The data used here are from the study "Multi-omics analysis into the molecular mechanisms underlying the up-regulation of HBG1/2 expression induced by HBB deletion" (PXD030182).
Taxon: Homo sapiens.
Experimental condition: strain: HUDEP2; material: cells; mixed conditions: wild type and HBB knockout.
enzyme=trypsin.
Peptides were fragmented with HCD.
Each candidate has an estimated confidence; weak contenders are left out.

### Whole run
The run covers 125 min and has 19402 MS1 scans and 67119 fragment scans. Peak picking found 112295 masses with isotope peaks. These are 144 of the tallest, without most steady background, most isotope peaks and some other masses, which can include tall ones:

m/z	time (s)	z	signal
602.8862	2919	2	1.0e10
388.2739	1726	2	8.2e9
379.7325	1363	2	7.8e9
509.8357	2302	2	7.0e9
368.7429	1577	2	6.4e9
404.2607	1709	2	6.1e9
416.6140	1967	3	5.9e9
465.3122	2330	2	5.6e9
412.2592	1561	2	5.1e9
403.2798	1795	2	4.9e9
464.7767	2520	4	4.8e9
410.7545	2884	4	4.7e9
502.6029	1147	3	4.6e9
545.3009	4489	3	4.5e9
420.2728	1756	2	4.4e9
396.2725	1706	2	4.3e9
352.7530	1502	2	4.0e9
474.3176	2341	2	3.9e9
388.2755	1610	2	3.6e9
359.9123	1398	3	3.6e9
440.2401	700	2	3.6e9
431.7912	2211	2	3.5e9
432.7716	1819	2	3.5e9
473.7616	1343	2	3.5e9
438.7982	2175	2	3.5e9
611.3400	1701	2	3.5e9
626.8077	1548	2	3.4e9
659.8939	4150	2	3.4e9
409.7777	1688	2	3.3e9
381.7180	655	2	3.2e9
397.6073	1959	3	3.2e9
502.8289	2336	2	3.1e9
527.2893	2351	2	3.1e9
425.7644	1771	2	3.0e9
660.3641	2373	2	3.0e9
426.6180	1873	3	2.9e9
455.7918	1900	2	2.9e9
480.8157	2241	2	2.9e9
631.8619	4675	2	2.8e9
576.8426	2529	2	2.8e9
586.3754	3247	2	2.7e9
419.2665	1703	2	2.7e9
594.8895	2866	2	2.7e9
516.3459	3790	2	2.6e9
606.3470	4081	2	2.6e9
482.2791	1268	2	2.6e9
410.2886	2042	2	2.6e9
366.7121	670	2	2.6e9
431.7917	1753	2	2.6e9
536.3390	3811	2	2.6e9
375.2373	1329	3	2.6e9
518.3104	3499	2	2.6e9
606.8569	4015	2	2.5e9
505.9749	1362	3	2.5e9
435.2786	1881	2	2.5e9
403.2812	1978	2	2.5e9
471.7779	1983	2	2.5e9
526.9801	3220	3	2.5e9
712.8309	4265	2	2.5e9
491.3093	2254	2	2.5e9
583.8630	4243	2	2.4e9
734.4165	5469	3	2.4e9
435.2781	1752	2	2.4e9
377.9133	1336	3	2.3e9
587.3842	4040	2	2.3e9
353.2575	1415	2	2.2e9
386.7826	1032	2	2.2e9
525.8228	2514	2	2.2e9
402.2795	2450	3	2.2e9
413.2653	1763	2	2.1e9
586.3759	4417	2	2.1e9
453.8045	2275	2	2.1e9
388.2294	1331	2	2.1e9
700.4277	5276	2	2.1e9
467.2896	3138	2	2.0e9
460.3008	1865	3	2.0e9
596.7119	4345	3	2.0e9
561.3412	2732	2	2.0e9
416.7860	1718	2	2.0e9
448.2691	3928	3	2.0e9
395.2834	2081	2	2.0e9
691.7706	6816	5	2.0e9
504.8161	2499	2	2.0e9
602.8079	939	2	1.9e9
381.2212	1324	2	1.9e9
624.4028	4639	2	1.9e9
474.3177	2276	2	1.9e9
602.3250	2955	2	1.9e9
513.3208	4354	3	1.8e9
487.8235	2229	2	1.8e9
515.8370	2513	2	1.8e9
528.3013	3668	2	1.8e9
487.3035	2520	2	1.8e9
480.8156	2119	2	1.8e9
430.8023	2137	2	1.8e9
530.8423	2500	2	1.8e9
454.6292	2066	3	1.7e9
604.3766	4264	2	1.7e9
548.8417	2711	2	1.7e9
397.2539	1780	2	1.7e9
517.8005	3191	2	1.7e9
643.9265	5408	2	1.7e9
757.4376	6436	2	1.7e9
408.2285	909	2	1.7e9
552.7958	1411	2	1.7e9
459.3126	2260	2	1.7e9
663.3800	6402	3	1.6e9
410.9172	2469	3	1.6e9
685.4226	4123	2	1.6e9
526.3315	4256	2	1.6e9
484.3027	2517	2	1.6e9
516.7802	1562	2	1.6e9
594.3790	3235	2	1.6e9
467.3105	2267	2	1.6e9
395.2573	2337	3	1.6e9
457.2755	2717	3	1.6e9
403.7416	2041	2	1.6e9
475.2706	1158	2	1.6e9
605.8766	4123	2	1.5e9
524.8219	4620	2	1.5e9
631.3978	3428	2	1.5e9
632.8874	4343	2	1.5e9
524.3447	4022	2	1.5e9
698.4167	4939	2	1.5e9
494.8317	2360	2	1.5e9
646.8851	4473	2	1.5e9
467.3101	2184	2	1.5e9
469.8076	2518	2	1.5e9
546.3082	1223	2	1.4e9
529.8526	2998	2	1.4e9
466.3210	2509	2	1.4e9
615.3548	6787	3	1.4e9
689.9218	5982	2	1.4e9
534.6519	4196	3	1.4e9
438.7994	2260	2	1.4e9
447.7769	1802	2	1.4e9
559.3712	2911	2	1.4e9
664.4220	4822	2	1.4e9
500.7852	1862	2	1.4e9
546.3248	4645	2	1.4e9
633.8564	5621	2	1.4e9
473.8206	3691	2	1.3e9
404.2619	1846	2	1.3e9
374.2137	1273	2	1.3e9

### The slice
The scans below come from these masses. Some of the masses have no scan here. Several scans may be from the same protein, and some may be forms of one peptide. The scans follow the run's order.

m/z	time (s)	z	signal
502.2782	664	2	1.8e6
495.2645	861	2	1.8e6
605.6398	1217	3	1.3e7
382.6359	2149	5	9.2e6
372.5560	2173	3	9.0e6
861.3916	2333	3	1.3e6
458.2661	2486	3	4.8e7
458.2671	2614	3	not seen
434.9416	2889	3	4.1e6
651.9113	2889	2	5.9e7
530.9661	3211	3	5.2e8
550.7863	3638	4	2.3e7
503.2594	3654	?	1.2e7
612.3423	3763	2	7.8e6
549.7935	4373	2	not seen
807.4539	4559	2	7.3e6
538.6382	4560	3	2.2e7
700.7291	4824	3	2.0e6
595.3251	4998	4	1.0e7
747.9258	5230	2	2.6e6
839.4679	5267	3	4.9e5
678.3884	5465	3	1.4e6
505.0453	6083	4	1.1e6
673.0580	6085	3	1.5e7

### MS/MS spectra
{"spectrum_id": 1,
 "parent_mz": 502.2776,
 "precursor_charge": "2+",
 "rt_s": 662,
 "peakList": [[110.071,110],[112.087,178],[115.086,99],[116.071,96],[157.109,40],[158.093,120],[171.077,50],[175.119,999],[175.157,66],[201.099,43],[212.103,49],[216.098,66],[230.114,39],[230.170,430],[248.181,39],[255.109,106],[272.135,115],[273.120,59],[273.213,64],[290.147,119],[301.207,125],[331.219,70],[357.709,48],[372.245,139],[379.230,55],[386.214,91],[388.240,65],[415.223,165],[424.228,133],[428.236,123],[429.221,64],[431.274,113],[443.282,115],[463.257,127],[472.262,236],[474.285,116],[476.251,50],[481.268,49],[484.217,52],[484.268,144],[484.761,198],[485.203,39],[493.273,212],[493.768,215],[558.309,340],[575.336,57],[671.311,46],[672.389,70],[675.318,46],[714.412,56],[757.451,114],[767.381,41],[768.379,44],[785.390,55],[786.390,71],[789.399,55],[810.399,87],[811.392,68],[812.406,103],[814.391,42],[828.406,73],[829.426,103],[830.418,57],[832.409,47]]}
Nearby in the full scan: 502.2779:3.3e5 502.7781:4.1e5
Fragment matches: 112.087 = imm R-NH3; 157.109 = y(1)-H2O; 158.093 = y(1)-NH3; 175.119 = y(1); 230.170 = cleaved tag; 272.135 = y(2)-H2O; 273.120 = y(2)-NH3; 273.213 = a(1); 290.147 = y(2); 301.207 = b(1); 357.709 = b(5)++; 372.245 = b(2); 415.223 = b(6)++; 428.236 = y(3)-H2O; 429.221 = y(3)-NH3; 443.282 = b(3); 493.273 = p-H2O++; 493.768 = p-NH3++; 558.309 = b(4); 714.412 = b(5); 812.406 = b(6)-NH3
Peptide candidates:
1. [+229.1629]-AAADRDR, 95%
Source protein: Atypical kinase COQ8A, mitochondrial (COQ8A, Q8NI60)

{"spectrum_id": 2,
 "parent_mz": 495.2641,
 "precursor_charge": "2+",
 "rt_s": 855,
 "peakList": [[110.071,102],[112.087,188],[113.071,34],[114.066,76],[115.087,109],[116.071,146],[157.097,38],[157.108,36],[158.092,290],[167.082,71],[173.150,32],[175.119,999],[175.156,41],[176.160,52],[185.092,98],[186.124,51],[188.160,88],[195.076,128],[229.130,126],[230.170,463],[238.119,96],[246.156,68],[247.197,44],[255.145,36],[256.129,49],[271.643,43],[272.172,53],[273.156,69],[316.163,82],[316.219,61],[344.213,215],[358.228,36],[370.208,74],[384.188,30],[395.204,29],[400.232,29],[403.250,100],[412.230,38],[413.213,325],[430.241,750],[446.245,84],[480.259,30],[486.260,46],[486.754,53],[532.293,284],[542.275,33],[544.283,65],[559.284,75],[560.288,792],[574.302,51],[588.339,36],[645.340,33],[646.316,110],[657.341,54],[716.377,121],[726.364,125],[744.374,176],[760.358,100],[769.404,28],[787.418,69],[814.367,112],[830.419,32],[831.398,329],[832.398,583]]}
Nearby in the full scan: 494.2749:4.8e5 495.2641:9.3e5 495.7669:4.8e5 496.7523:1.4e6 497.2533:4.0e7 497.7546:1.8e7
Fragment matches: 112.087 = imm R-NH3; 157.097 = internal-PS-CO; 157.108 = y(1)-H2O; 158.092 = y(1)-NH3; 167.082 = internal-PS-H2O; 175.119 = y(1); 185.092 = internal-PS; 229.130 = y(2)-NH3; 230.170 = cleaved tag; 238.119 = internal-PSA-H2O; 246.156 = y(2); 256.129 = internal-PSA; 316.163 = y(3)-NH3; 316.219 = a(1); 344.213 = b(1); 403.250 = a(2); 412.230 = y(4)-H2O; 413.213 = y(4)-NH3; 430.241 = y(4); 486.260 = p-H2O++; 486.754 = p-NH3++; 532.293 = a(3); 542.275 = b(3)-H2O; 559.284 = y(5); 560.288 = b(3); 646.316 = y(6); 657.341 = b(4); 716.377 = a(5); 726.364 = b(5)-H2O; 744.374 = b(5)
Peptide candidates:
1. [+229.1629]-NSEPSAR, 99%
Source protein: Septin-9 (SEPTIN9, Q9UHD8)

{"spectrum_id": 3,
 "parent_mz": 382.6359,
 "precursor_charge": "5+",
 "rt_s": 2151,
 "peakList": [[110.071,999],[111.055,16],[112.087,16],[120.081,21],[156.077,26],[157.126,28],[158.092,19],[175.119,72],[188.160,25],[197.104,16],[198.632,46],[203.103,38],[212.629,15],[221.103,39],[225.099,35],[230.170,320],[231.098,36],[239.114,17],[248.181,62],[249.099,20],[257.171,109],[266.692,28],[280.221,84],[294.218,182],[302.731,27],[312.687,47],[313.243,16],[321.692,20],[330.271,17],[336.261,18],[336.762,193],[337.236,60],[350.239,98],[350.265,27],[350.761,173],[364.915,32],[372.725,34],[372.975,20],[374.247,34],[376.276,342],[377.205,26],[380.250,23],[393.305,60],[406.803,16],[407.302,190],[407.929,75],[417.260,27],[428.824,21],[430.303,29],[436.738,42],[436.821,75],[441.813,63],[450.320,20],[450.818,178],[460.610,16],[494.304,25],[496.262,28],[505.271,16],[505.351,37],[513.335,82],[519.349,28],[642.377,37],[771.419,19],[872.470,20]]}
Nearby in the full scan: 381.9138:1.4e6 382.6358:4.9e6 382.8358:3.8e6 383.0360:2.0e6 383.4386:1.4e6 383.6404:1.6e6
Fragment matches: 110.071 = imm H; 197.104 = internal-SH-CO; 203.103 = internal-TE-CO; 221.103 = internal-HT-H2O; 225.099 = internal-SH; 230.170 = cleaved tag; 231.098 = internal-TE; 239.114 = internal-HT; 257.171 = y(2)++; 294.218 = b(1)++; 312.687 = y(3)-H2O++; 321.692 = y(3)++; 350.761 = b(2)++; 376.276 = y(1); 377.205 = y(4)-H2O++; 380.250 = b(6)+++; 407.302 = b(3)++; 436.738 = y(5)++; 441.813 = b(4)-H2O++; 450.818 = b(4)++; 496.262 = y(6)-H2O++; 505.271 = y(6)++; 513.335 = y(2); 519.349 = b(5)++; 642.377 = y(3); 771.419 = y(4); 872.470 = y(5)
Peptide candidates:
1. [+229.1629]-K[+229.1629]ILSHTEEHK[+229.1629], 99%
Source protein: Very-long-chain (3R)-3-hydroxyacyl-CoA dehydratase 2 (HACD2, Q6Y1H2)

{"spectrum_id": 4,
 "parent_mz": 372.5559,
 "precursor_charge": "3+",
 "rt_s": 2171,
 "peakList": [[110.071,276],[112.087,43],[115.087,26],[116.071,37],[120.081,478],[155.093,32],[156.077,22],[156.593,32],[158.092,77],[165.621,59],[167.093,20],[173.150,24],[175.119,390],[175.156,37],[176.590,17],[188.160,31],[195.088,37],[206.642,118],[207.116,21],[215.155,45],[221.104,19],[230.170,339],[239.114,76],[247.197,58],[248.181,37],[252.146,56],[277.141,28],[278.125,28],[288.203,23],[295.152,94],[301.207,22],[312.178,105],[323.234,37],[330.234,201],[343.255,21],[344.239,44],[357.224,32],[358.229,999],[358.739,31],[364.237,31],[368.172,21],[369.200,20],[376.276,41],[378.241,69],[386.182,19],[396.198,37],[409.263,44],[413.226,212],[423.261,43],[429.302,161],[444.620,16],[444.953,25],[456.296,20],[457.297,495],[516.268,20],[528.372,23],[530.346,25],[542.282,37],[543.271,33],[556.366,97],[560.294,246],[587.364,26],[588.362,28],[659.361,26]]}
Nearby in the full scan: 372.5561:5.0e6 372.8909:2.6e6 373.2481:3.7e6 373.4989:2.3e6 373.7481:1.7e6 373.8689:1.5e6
Fragment matches: 110.071 = imm H; 112.087 = imm R-NH3; 120.081 = imm F; 156.593 = y(2)++; 158.092 = y(1)-NH3; 175.119 = y(1); 207.116 = y(3)++; 221.104 = internal-TH-H2O; 230.170 = cleaved tag; 239.114 = internal-TH; 295.152 = y(2)-NH3; 312.178 = y(2); 330.234 = a(1); 358.229 = b(1); 368.172 = internal-FTH-H2O; 386.182 = internal-FTH; 396.198 = y(3)-NH3; 413.226 = y(3); 429.302 = a(2); 457.297 = b(2); 528.372 = a(3); 542.282 = y(4)-H2O; 543.271 = y(4)-NH3; 556.366 = b(3); 560.294 = y(4); 659.361 = y(5)
Peptide candidates:
1. [+229.1629]-QVVFTHR, 99%
Source protein: Tenascin-X (TNXB, P22105)

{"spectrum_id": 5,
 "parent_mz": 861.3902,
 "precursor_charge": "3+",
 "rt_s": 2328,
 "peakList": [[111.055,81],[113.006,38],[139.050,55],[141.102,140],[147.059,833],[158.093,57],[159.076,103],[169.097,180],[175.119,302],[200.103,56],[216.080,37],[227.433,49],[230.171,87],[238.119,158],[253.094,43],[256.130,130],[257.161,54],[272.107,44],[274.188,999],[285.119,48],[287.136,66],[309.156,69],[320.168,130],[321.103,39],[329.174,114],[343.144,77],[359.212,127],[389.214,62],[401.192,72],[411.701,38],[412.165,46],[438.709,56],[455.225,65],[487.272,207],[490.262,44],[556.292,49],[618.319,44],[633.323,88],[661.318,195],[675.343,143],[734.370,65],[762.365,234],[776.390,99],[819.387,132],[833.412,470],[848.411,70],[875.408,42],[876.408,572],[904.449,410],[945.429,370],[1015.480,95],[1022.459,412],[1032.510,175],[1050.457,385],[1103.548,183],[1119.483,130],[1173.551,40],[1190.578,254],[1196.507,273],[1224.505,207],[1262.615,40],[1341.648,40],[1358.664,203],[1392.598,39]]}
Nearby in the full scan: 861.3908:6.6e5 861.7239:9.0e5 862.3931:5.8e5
Fragment matches: 141.102 = internal-PA-CO; 158.093 = y(1)-NH3; 159.076 = internal-TG; 169.097 = internal-PA; 175.119 = y(1); 200.103 = internal-AQ; 230.171 = cleaved tag; 238.119 = internal-PAS-H2O; 256.130 = internal-PAS; 257.161 = y(2)-NH3; 272.107 = internal-C[+71.0371]P; 274.188 = y(2); 287.136 = internal-SAQ; 343.144 = internal-C[+71.0371]PA; 359.212 = b(1); 389.214 = y(3); 455.225 = internal-PASAQ; 487.272 = b(2); 490.262 = y(4); 618.319 = y(5); 633.323 = a(3); 661.318 = b(3); 675.343 = y(6); 734.370 = a(4); 762.365 = b(4); 776.390 = y(7); 819.387 = b(5); 833.412 = y(8); 848.411 = a(6); 876.408 = b(6); 904.449 = y(9); 1015.480 = y(10)-NH3; 1022.459 = a(7); 1032.510 = y(10); 1050.457 = b(7); 1103.548 = y(11); 1173.551 = y(12)-NH3; 1190.578 = y(12); 1196.507 = a(8); 1224.505 = b(8); 1341.648 = y(14)-NH3; 1358.664 = y(14); 1392.598 = b(10)
Peptide candidates:
1. [+229.1629]-EQC[+71.0371]TGGC[+71.0371]C[+71.0371]PASAQAGTGQTDVR, 90%
Source protein: Tenascin-X (TNXB, P22105)

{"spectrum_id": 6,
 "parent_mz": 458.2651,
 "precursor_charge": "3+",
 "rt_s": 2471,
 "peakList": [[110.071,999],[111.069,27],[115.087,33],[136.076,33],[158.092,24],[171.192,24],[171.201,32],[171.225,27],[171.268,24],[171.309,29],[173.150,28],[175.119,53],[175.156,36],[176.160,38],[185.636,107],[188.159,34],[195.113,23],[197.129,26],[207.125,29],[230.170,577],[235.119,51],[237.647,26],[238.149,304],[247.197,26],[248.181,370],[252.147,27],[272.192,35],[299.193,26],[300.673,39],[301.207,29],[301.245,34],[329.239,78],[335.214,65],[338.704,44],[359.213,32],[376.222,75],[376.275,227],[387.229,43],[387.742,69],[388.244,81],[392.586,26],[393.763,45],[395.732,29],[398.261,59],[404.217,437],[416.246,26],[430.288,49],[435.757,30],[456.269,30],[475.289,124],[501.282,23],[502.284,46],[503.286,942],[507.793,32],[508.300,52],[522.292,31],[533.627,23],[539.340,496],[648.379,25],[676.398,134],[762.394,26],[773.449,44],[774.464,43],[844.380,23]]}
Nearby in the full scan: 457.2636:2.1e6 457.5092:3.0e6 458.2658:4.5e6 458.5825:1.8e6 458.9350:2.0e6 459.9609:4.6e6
Fragment matches: 110.071 = imm H; 136.076 = imm Y; 195.113 = internal-PP; 197.129 = internal-VP; 207.125 = internal-PH-CO; 230.170 = cleaved tag; 235.119 = internal-PH; 338.704 = y(3)++; 376.222 = a(1); 376.275 = y(1); 387.229 = y(4)++; 404.217 = b(1); 435.757 = y(5)++; 475.289 = a(2); 503.286 = b(2); 539.340 = y(2); 676.398 = y(3); 773.449 = y(4)
Peptide candidates:
1. [+229.1629]-C[+71.0371]VPPHYK[+229.1629], 90%
Source protein: Mitochondrial import inner membrane translocase subunit Tim10 (TIMM10, P62072)

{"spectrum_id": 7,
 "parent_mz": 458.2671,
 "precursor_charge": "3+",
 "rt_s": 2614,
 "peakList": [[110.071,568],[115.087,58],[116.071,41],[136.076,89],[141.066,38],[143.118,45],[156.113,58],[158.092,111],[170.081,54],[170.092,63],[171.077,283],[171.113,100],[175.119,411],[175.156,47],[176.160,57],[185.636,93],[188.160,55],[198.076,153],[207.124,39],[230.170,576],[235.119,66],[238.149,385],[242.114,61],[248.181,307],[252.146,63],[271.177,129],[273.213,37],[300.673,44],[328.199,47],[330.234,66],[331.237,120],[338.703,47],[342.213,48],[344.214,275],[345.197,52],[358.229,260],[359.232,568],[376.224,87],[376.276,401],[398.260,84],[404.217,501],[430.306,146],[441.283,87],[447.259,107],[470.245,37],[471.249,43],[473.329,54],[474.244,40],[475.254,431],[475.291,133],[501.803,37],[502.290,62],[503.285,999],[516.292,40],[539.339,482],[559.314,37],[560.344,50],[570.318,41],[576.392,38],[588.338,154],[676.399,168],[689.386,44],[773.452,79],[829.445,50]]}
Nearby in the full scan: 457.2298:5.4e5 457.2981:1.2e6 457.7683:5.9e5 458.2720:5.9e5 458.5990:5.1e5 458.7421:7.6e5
The same precursor as scan 6, but 2 min later. Recurring here: that scan's b(1), b(2), y(1), y(2), y(3), y(3)++ and y(4).
Fragment matches: 110.071 = imm H; 136.076 = imm Y; 230.170 = cleaved tag; 338.703 = y(3)++; 376.224 = a(1); 376.276 = y(1); 404.217 = b(1); 475.291 = a(2); 503.285 = b(2); 539.339 = y(2); 676.399 = y(3); 773.452 = y(4)
Peptide candidates:
1. [+229.1629]-C[+71.0371]VPPHYK[+229.1629], 90%
Source protein: Mitochondrial import inner membrane translocase subunit Tim10 (TIMM10, P62072)

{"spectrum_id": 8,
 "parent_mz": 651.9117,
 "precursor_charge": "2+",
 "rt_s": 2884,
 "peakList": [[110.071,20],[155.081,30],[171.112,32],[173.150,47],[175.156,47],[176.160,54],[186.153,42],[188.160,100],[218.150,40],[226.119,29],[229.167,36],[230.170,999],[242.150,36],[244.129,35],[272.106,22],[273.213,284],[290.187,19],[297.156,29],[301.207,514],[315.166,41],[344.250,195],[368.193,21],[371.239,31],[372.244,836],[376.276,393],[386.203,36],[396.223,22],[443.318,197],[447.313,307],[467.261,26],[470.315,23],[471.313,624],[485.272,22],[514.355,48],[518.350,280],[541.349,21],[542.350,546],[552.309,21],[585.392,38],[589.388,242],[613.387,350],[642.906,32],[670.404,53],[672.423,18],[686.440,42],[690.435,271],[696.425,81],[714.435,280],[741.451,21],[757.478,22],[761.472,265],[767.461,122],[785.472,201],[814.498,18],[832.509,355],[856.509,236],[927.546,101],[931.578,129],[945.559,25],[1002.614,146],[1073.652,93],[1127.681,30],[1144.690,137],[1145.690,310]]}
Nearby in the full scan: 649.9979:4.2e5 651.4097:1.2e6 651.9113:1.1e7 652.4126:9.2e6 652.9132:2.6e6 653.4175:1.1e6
Fragment matches: 171.112 = internal-AV; 226.119 = internal-AAT-H2O; 230.170 = cleaved tag; 242.150 = internal-AVA; 244.129 = internal-AAT; 273.213 = a(1); 301.207 = b(1); 315.166 = internal-AATA; 344.250 = a(2); 372.244 = b(2); 376.276 = y(1); 443.318 = a(3); 447.313 = y(2); 471.313 = b(3); 514.355 = a(4); 518.350 = y(3); 542.350 = b(4); 585.392 = a(5); 589.388 = y(4); 613.387 = b(5); 642.906 = p-H2O++; 672.423 = y(5)-H2O; 686.440 = a(6); 690.435 = y(5); 696.425 = b(6)-H2O; 714.435 = b(6); 757.478 = a(7); 761.472 = y(6); 767.461 = b(7)-H2O; 785.472 = b(7); 814.498 = y(7)-H2O; 832.509 = y(7); 856.509 = b(8); 927.546 = b(9); 931.578 = y(8); 1002.614 = y(9)
Peptide candidates:
1. [+229.1629]-AAVAATAAAK[+229.1629], 99%
Source protein: Very-long-chain (3R)-3-hydroxyacyl-CoA dehydratase 2 (HACD2, Q6Y1H2)

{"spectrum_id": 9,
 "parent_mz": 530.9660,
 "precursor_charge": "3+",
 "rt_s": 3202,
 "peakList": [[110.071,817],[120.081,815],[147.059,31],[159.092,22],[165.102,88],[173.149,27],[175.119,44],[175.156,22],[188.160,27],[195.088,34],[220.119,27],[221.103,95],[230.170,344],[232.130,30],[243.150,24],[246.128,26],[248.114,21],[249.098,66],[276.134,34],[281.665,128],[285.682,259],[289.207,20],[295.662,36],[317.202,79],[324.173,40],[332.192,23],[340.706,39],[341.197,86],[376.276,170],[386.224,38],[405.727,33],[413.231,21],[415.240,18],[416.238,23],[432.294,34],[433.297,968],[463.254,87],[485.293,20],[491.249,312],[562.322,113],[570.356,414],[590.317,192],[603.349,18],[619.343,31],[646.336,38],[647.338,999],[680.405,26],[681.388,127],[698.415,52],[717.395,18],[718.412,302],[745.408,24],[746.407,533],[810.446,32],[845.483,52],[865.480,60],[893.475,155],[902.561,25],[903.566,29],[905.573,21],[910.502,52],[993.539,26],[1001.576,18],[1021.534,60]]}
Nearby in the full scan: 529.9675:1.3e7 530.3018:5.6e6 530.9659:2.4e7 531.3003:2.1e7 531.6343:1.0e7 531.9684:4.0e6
Fragment matches: -
Peptide candidates: no confident match

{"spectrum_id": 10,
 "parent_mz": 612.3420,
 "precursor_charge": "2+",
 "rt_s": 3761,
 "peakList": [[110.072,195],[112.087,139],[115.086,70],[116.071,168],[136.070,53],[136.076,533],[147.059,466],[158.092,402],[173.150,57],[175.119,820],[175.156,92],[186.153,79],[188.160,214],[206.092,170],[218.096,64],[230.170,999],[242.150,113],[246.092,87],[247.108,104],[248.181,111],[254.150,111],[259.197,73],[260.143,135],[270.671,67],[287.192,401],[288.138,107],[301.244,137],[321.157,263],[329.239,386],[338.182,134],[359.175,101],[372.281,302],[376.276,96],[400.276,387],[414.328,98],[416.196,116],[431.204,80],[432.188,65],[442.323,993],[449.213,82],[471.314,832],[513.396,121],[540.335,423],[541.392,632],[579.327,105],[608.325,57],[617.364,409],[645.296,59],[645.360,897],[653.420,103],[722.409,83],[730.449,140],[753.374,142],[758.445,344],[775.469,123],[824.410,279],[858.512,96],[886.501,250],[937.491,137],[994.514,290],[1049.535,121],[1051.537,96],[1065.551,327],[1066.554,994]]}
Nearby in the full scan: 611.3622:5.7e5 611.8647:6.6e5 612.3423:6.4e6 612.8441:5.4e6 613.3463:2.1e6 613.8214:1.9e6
Fragment matches: 112.087 = imm R-NH3; 136.076 = imm Y; 158.092 = y(1)-NH3; 175.119 = y(1); 230.170 = cleaved tag; 259.197 = a(1); 287.192 = b(1); 321.157 = y(2)-NH3; 338.182 = y(2); 359.175 = internal-IAC[+71.0371]; 372.281 = a(2); 400.276 = b(2); 416.196 = internal-C[+71.0371]LQ; 449.213 = y(3)-NH3; 471.314 = b(3); 579.327 = y(4); 617.364 = a(4); 645.360 = b(4); 730.449 = a(5); 753.374 = y(5); 758.445 = b(5); 824.410 = y(6); 858.512 = a(6); 886.501 = b(6); 937.491 = y(7)
Peptide candidates:
1. [+229.1629]-GIAC[+71.0371]LQYR, 90%
Source protein: F-box/WD repeat-containing protein 1A (BTRC, Q9Y297) (or a close relative)

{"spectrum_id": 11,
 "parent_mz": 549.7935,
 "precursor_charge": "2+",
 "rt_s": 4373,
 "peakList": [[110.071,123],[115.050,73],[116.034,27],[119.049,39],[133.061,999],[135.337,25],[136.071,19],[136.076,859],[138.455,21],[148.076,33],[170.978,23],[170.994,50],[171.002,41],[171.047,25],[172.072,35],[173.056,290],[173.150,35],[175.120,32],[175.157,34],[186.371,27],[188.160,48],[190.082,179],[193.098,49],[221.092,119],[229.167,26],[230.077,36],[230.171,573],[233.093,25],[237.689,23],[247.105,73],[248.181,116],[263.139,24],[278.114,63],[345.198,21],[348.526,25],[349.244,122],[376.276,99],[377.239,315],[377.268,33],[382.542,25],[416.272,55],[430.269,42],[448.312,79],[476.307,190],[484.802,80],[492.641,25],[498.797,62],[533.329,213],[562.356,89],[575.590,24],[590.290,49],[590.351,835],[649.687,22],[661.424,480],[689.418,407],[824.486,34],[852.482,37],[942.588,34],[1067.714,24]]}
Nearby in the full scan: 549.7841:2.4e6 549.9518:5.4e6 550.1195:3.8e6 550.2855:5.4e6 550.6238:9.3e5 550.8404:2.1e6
Fragment matches: 115.050 = y(1)-H2O; 116.034 = y(1)-NH3; 133.061 = y(1); 136.076 = imm Y; 172.072 = y(2)-H2O; 173.056 = y(2)-NH3; 190.082 = y(2); 193.098 = internal-YG-CO; 221.092 = internal-YG; 230.077 = y(3)-NH3; 230.171 = cleaved tag; 247.105 = y(3); 263.139 = internal-VY; 278.114 = internal-YGG; 349.244 = a(1); 377.239 = b(1); 448.312 = a(2); 476.307 = b(2); 533.329 = b(3); 562.356 = a(4); 590.351 = b(4); 661.424 = a(5); 689.418 = b(5); 824.486 = a(6); 852.482 = b(6)
Peptide candidates:
1. [+229.1629]-FVGGVYGGN, 99%
Source protein: Pre-mRNA-splicing factor 38A (PRPF38A, Q8NAV1)

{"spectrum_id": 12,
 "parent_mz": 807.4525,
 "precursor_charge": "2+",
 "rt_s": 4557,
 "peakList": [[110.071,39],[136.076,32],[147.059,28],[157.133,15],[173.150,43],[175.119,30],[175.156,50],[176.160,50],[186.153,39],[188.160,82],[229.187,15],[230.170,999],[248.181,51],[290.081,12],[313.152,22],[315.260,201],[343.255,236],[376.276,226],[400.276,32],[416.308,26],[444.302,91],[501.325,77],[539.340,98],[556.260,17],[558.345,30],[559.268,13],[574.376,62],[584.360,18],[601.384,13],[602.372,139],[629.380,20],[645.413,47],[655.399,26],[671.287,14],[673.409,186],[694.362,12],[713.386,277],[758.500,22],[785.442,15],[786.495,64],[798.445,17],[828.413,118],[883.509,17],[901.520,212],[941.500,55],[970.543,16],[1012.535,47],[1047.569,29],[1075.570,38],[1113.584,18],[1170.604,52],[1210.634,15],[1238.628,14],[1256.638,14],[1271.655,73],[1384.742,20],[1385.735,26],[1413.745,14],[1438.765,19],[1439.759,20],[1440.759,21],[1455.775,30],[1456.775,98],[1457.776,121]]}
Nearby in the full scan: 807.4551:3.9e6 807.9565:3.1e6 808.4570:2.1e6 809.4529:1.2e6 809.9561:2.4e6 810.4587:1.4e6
Fragment matches: 136.076 = imm Y; 230.170 = cleaved tag; 290.081 = internal-DC[+71.0371]; 315.260 = a(1); 343.255 = b(1); 376.276 = y(1); 416.308 = a(2); 444.302 = b(2); 501.325 = b(3); 539.340 = y(2); 574.376 = a(4); 584.360 = b(4)-H2O; 602.372 = b(4); 645.413 = a(5); 655.399 = b(5)-H2O; 673.409 = b(5); 713.386 = y(3); 758.500 = a(6); 786.495 = b(6); 798.445 = p-H2O++; 828.413 = y(4); 883.509 = b(7)-H2O; 901.520 = b(7); 941.500 = y(5); 1012.535 = y(6); 1047.569 = a(8); 1075.570 = b(8); 1113.584 = y(7); 1170.604 = y(8); 1210.634 = a(9); 1238.628 = b(9); 1271.655 = y(9)
Peptide candidates:
1. [+229.1629]-LTGTAIDC[+71.0371]YK[+229.1629], 90%
Source protein: Pre-mRNA-splicing factor 38A (PRPF38A, Q8NAV1)

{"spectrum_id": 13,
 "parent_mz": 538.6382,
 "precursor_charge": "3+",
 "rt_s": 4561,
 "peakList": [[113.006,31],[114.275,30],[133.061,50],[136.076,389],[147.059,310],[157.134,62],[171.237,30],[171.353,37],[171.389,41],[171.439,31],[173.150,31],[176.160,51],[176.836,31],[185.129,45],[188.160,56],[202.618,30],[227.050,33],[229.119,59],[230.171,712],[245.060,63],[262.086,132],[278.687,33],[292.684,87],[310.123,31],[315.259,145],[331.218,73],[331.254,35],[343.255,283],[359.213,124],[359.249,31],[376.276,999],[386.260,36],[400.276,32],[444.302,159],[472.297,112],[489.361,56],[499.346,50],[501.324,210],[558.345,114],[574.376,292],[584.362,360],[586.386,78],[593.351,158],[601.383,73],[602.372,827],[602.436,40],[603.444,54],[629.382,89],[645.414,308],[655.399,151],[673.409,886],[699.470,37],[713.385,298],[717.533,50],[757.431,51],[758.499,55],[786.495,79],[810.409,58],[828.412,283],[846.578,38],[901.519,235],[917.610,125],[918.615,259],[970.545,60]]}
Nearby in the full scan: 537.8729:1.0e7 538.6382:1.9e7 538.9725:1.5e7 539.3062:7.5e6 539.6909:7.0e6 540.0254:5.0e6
Same neutral mass as scan 12, at another charge and at about the same time. The peaks in common include that scan's b(3), b(4), b(5), b(6), b(7), y(1), y(3) and y(4).
Fragment matches: 136.076 = imm Y; 157.134 = internal-AI-CO; 185.129 = internal-AI; 229.119 = internal-ID; 230.171 = cleaved tag; 315.259 = a(1); 343.255 = b(1); 359.249 = y(1)-NH3; 376.276 = y(1); 444.302 = b(2); 501.324 = b(3); 574.376 = a(4); 584.362 = b(4)-H2O; 602.372 = b(4); 645.414 = a(5); 655.399 = b(5)-H2O; 673.409 = b(5); 713.385 = y(3); 758.499 = a(6); 786.495 = b(6); 810.409 = y(4)-H2O; 828.412 = y(4); 901.519 = b(7)
Peptide candidates:
1. [+229.1629]-LTGTAIDC[+71.0371]YK[+229.1629], 90%
Source protein: Pre-mRNA-splicing factor 38A (PRPF38A, Q8NAV1)

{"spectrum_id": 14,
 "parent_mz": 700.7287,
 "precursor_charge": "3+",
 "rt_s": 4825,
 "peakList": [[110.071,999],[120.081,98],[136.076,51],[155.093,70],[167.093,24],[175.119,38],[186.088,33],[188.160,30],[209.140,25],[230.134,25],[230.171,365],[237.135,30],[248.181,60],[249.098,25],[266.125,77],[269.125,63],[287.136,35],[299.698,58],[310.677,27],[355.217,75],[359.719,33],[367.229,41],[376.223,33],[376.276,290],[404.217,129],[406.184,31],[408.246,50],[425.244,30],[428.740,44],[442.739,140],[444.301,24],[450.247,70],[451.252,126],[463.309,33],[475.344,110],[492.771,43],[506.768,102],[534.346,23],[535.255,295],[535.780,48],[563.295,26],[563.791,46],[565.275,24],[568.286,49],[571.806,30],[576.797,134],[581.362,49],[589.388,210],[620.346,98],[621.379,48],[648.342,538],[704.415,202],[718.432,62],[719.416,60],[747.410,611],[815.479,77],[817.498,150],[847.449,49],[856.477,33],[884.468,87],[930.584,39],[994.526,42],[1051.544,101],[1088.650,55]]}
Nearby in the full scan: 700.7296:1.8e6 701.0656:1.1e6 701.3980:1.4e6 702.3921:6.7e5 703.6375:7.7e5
Fragment matches: 110.071 = imm H; 186.088 = internal-QG; 209.140 = internal-VH-CO; 230.171 = cleaved tag; 237.135 = internal-VH; 266.125 = internal-HQ; 269.125 = internal-QGT-H2O; 287.136 = internal-QGT; 376.223 = a(1); 376.276 = y(1); 404.217 = b(1); 442.739 = b(5)++; 475.344 = y(2); 506.768 = b(6)++; 535.255 = b(2); 576.797 = b(8)-H2O++; 589.388 = y(3); 620.346 = a(3); 648.342 = b(3); 704.415 = y(4); 719.416 = a(4); 747.410 = b(4); 817.498 = y(5); 856.477 = a(5); 884.468 = b(5); 930.584 = y(6); 994.526 = b(6)-H2O; 1051.544 = b(7)-H2O; 1088.650 = y(8)
Peptide candidates:
1. [+229.1629]-C[+71.0371]MIVHQGTILDNVK[+229.1629], 90%
Source protein: Transcriptional activator Myb (MYB, P10242)
Further peaks fit a co-eluting peptide: [+229.1629]-VQGADFFGHVPPSASK[+229.1629], charge 3, m/z 701.39; its peaks: 463.309 = y(2); 534.346 = y(3); 621.379 = y(4); 718.432 = y(5); 815.479 = y(6); 847.449 = b(6)

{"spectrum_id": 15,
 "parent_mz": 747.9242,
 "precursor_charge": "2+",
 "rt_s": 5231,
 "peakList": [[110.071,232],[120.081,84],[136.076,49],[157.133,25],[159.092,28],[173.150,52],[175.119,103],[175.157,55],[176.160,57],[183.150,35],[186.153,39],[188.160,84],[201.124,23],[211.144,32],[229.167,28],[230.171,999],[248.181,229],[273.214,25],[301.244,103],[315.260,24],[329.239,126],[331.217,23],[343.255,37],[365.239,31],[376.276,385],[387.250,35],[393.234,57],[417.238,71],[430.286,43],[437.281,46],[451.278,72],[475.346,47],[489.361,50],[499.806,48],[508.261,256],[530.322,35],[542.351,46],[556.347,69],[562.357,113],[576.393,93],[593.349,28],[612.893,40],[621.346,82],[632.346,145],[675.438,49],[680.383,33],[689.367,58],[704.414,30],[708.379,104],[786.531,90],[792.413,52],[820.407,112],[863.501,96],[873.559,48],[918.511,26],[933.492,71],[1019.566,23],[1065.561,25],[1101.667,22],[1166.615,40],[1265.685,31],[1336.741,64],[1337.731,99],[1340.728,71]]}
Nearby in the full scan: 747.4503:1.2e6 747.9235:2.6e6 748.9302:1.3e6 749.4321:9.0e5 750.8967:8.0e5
Fragment matches: 159.092 = imm W; 230.171 = cleaved tag; 301.244 = a(1); 329.239 = b(1); 376.276 = y(1); 430.286 = b(2); 562.357 = y(2); 632.346 = b(4); 675.438 = y(3); 689.367 = b(5); 792.413 = a(6); 820.407 = b(6); 863.501 = y(5); 933.492 = b(7); 1065.561 = y(7); 1166.615 = y(8)
Peptide candidates:
1. [+229.1629]-VTSDGMLWK[+229.1629], 99%
Source protein: F-box/WD repeat-containing protein 1A (BTRC, Q9Y297)
Further peaks fit a co-eluting peptide: [+229.1629]-YDLSPITVK[+229.1629], charge 2, m/z 747.46; its peaks: 475.346 = y(2); 508.261 = b(2); 576.393 = y(3); 621.346 = b(3); 708.379 = b(4); 786.531 = y(5); 873.559 = y(6); 918.511 = b(6); 1019.566 = b(7); 1101.667 = y(8)

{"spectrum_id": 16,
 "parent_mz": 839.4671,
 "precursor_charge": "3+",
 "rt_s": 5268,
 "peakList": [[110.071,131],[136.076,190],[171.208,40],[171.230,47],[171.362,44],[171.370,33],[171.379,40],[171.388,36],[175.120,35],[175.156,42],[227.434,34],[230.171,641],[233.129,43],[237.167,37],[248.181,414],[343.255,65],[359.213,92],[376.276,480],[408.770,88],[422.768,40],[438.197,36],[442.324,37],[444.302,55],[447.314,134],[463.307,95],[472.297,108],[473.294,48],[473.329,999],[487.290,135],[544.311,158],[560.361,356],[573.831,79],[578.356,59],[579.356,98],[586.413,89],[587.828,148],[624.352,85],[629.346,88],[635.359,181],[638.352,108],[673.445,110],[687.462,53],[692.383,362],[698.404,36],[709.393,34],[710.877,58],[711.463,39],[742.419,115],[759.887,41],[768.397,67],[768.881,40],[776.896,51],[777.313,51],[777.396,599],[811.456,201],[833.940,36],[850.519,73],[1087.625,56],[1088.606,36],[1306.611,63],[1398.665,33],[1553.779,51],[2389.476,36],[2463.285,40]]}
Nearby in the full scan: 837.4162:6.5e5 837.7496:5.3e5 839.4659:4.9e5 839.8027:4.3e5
Fragment matches: -
Peptide candidates: no reliable match

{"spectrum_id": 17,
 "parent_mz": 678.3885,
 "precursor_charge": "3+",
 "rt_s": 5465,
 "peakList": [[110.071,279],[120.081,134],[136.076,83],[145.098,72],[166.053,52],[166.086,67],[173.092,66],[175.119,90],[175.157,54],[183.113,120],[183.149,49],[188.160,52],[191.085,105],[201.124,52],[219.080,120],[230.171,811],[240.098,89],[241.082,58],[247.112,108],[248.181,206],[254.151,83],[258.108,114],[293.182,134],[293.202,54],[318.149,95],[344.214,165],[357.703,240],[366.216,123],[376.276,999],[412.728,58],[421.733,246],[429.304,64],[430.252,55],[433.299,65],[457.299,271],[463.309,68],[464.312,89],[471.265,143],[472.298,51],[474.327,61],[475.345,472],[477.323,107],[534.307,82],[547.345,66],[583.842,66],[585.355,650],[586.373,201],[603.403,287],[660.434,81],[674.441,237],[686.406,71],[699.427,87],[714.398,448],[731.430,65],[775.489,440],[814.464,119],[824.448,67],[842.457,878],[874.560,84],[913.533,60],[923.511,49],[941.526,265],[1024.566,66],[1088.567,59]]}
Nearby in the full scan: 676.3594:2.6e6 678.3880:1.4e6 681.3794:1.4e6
Fragment matches: 145.098 = internal-TA-CO; 173.092 = internal-TA; 183.113 = internal-VT-H2O; 191.085 = internal-M[+15.9949]A-CO; 201.124 = internal-VT; 219.080 = internal-M[+15.9949]A; 230.171 = cleaved tag; 240.098 = internal-QE-H2O; 247.112 = internal-VM[+15.9949]; 258.108 = internal-QE; 318.149 = internal-VM[+15.9949]A; 344.214 = b(1); 376.276 = y(1); 429.304 = a(2); 457.299 = b(2); 475.345 = y(2); 585.355 = b(3); 586.373 = y(3)-NH3; 603.403 = y(3); 674.441 = y(4); 686.406 = a(4); 714.398 = b(4); 775.489 = y(5); 814.464 = a(5); 824.448 = b(5)-H2O; 842.457 = b(5); 874.560 = y(6); 913.533 = a(6); 923.511 = b(6)-H2O; 941.526 = b(6); 1024.566 = b(7)-CH4SO; 1088.567 = b(7)
Peptide candidates:
1. [+229.1629]-NLQEQVM[+15.9949]AVTAQVK[+229.1629], 99%
Source protein: Neuroguidin (NGDN, Q8NEJ9)

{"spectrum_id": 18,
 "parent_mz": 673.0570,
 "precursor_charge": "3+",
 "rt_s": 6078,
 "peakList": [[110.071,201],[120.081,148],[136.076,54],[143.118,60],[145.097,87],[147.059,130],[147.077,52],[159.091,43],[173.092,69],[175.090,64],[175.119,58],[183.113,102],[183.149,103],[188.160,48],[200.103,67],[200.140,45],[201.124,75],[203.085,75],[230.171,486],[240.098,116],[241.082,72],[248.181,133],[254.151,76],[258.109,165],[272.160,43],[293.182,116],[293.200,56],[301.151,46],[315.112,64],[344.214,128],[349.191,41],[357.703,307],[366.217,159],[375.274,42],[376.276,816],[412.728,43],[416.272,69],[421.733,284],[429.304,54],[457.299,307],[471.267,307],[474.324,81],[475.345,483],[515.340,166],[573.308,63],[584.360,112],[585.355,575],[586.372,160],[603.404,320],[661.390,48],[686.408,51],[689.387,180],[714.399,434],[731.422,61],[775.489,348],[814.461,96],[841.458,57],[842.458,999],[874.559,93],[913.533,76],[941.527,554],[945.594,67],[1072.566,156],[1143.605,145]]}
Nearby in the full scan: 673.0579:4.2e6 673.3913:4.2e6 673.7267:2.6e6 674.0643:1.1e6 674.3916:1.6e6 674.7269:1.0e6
Against scan 17, this peptide measures about 15.99 Da lighter. The peaks in common include that scan's b(4), b(5), b(6), y(1), y(2), y(3), y(5) and y(6). Moved by the same mass: that scan's b(7) to 1072.566.
Fragment matches: 145.097 = internal-TA-CO; 173.092 = internal-TA; 175.090 = internal-MA-CO; 183.113 = internal-VT-H2O; 200.103 = internal-AQ; 201.124 = internal-VT; 203.085 = internal-MA; 230.171 = cleaved tag; 240.098 = internal-QE-H2O; 254.151 = internal-AVT-H2O; 258.109 = internal-QE; 272.160 = internal-AVT; 301.151 = internal-TAQ; 344.214 = b(1); 376.276 = y(1); 429.304 = a(2); 457.299 = b(2); 475.345 = y(2); 585.355 = b(3); 586.372 = y(3)-NH3; 603.404 = y(3); 686.408 = a(4); 714.399 = b(4); 775.489 = y(5); 814.461 = a(5); 842.458 = b(5); 874.559 = y(6); 913.533 = a(6); 941.527 = b(6); 945.594 = y(7); 1072.566 = b(7); 1143.605 = b(8)
Peptide candidates:
1. [+229.1629]-NLQEQVMAVTAQVK[+229.1629], 99%
Source protein: Neuroguidin (NGDN, Q8NEJ9)

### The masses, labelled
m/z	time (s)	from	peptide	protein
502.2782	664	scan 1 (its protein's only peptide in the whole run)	[+229.1629]-AAADRDR	COQ8A (rests on one peptide)
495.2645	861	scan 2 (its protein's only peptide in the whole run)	[+229.1629]-NSEPSAR	SEPTIN9 (rests on one peptide)
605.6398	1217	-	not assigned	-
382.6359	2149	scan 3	[+229.1629]-K[+229.1629]ILSHTEEHK[+229.1629]	HACD2
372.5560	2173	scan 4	[+229.1629]-QVVFTHR	TNXB
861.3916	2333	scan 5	[+229.1629]-EQC[+71.0371]TGGC[+71.0371]C[+71.0371]PASAQAGTGQTDVR	TNXB
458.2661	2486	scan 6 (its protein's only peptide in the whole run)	[+229.1629]-C[+71.0371]VPPHYK[+229.1629]	TIMM10 (rests on one peptide)
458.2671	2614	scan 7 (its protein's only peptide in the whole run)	[+229.1629]-C[+71.0371]VPPHYK[+229.1629]	TIMM10 (rests on one peptide)
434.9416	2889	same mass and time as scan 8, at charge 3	[+229.1629]-AAVAATAAAK[+229.1629]	HACD2
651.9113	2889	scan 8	[+229.1629]-AAVAATAAAK[+229.1629]	HACD2
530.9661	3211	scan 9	not assigned	-
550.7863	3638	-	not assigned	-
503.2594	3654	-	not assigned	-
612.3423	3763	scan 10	[+229.1629]-GIAC[+71.0371]LQYR	BTRC (or a close relative)
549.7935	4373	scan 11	[+229.1629]-FVGGVYGGN	PRPF38A
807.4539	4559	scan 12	[+229.1629]-LTGTAIDC[+71.0371]YK[+229.1629]	PRPF38A
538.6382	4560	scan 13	[+229.1629]-LTGTAIDC[+71.0371]YK[+229.1629]	PRPF38A
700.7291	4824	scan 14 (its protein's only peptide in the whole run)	[+229.1629]-C[+71.0371]MIVHQGTILDNVK[+229.1629]	MYB (rests on one peptide)
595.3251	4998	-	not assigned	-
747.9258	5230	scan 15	[+229.1629]-VTSDGMLWK[+229.1629]	BTRC
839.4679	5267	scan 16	not assigned	-
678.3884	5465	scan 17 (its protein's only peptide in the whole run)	[+229.1629]-NLQEQVM[+15.9949]AVTAQVK[+229.1629]	NGDN (rests on one peptide)
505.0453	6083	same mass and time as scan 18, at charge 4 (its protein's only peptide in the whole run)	[+229.1629]-NLQEQVMAVTAQVK[+229.1629]	NGDN (rests on one peptide)
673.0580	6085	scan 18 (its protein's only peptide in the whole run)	[+229.1629]-NLQEQVMAVTAQVK[+229.1629]	NGDN (rests on one peptide)

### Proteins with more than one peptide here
- Scans 3 and 8: 2 peptides of Very-long-chain (3R)-3-hydroxyacyl-CoA dehydratase 2 (HACD2, Q6Y1H2). These scans cover residues 2-11 and 242-251 of its 254 residues.
- Scans 4 and 5: 2 peptides of Tenascin-X (TNXB, P22105). These scans cover residues 70-76 and 119-140 of its 4244 residues.
- Scans 10 and 15: 2 peptides of F-box/WD repeat-containing protein 1A (BTRC, Q9Y297). These scans cover residues 218-226 and 468-475 of its 605 residues. 1 of the peptides could also come from a close relative.
- Scans 11, 12 and 13: 2 peptides of Pre-mRNA-splicing factor 38A (PRPF38A, Q8NAV1). These scans cover residues 56-64 and 109-118 of its 312 residues.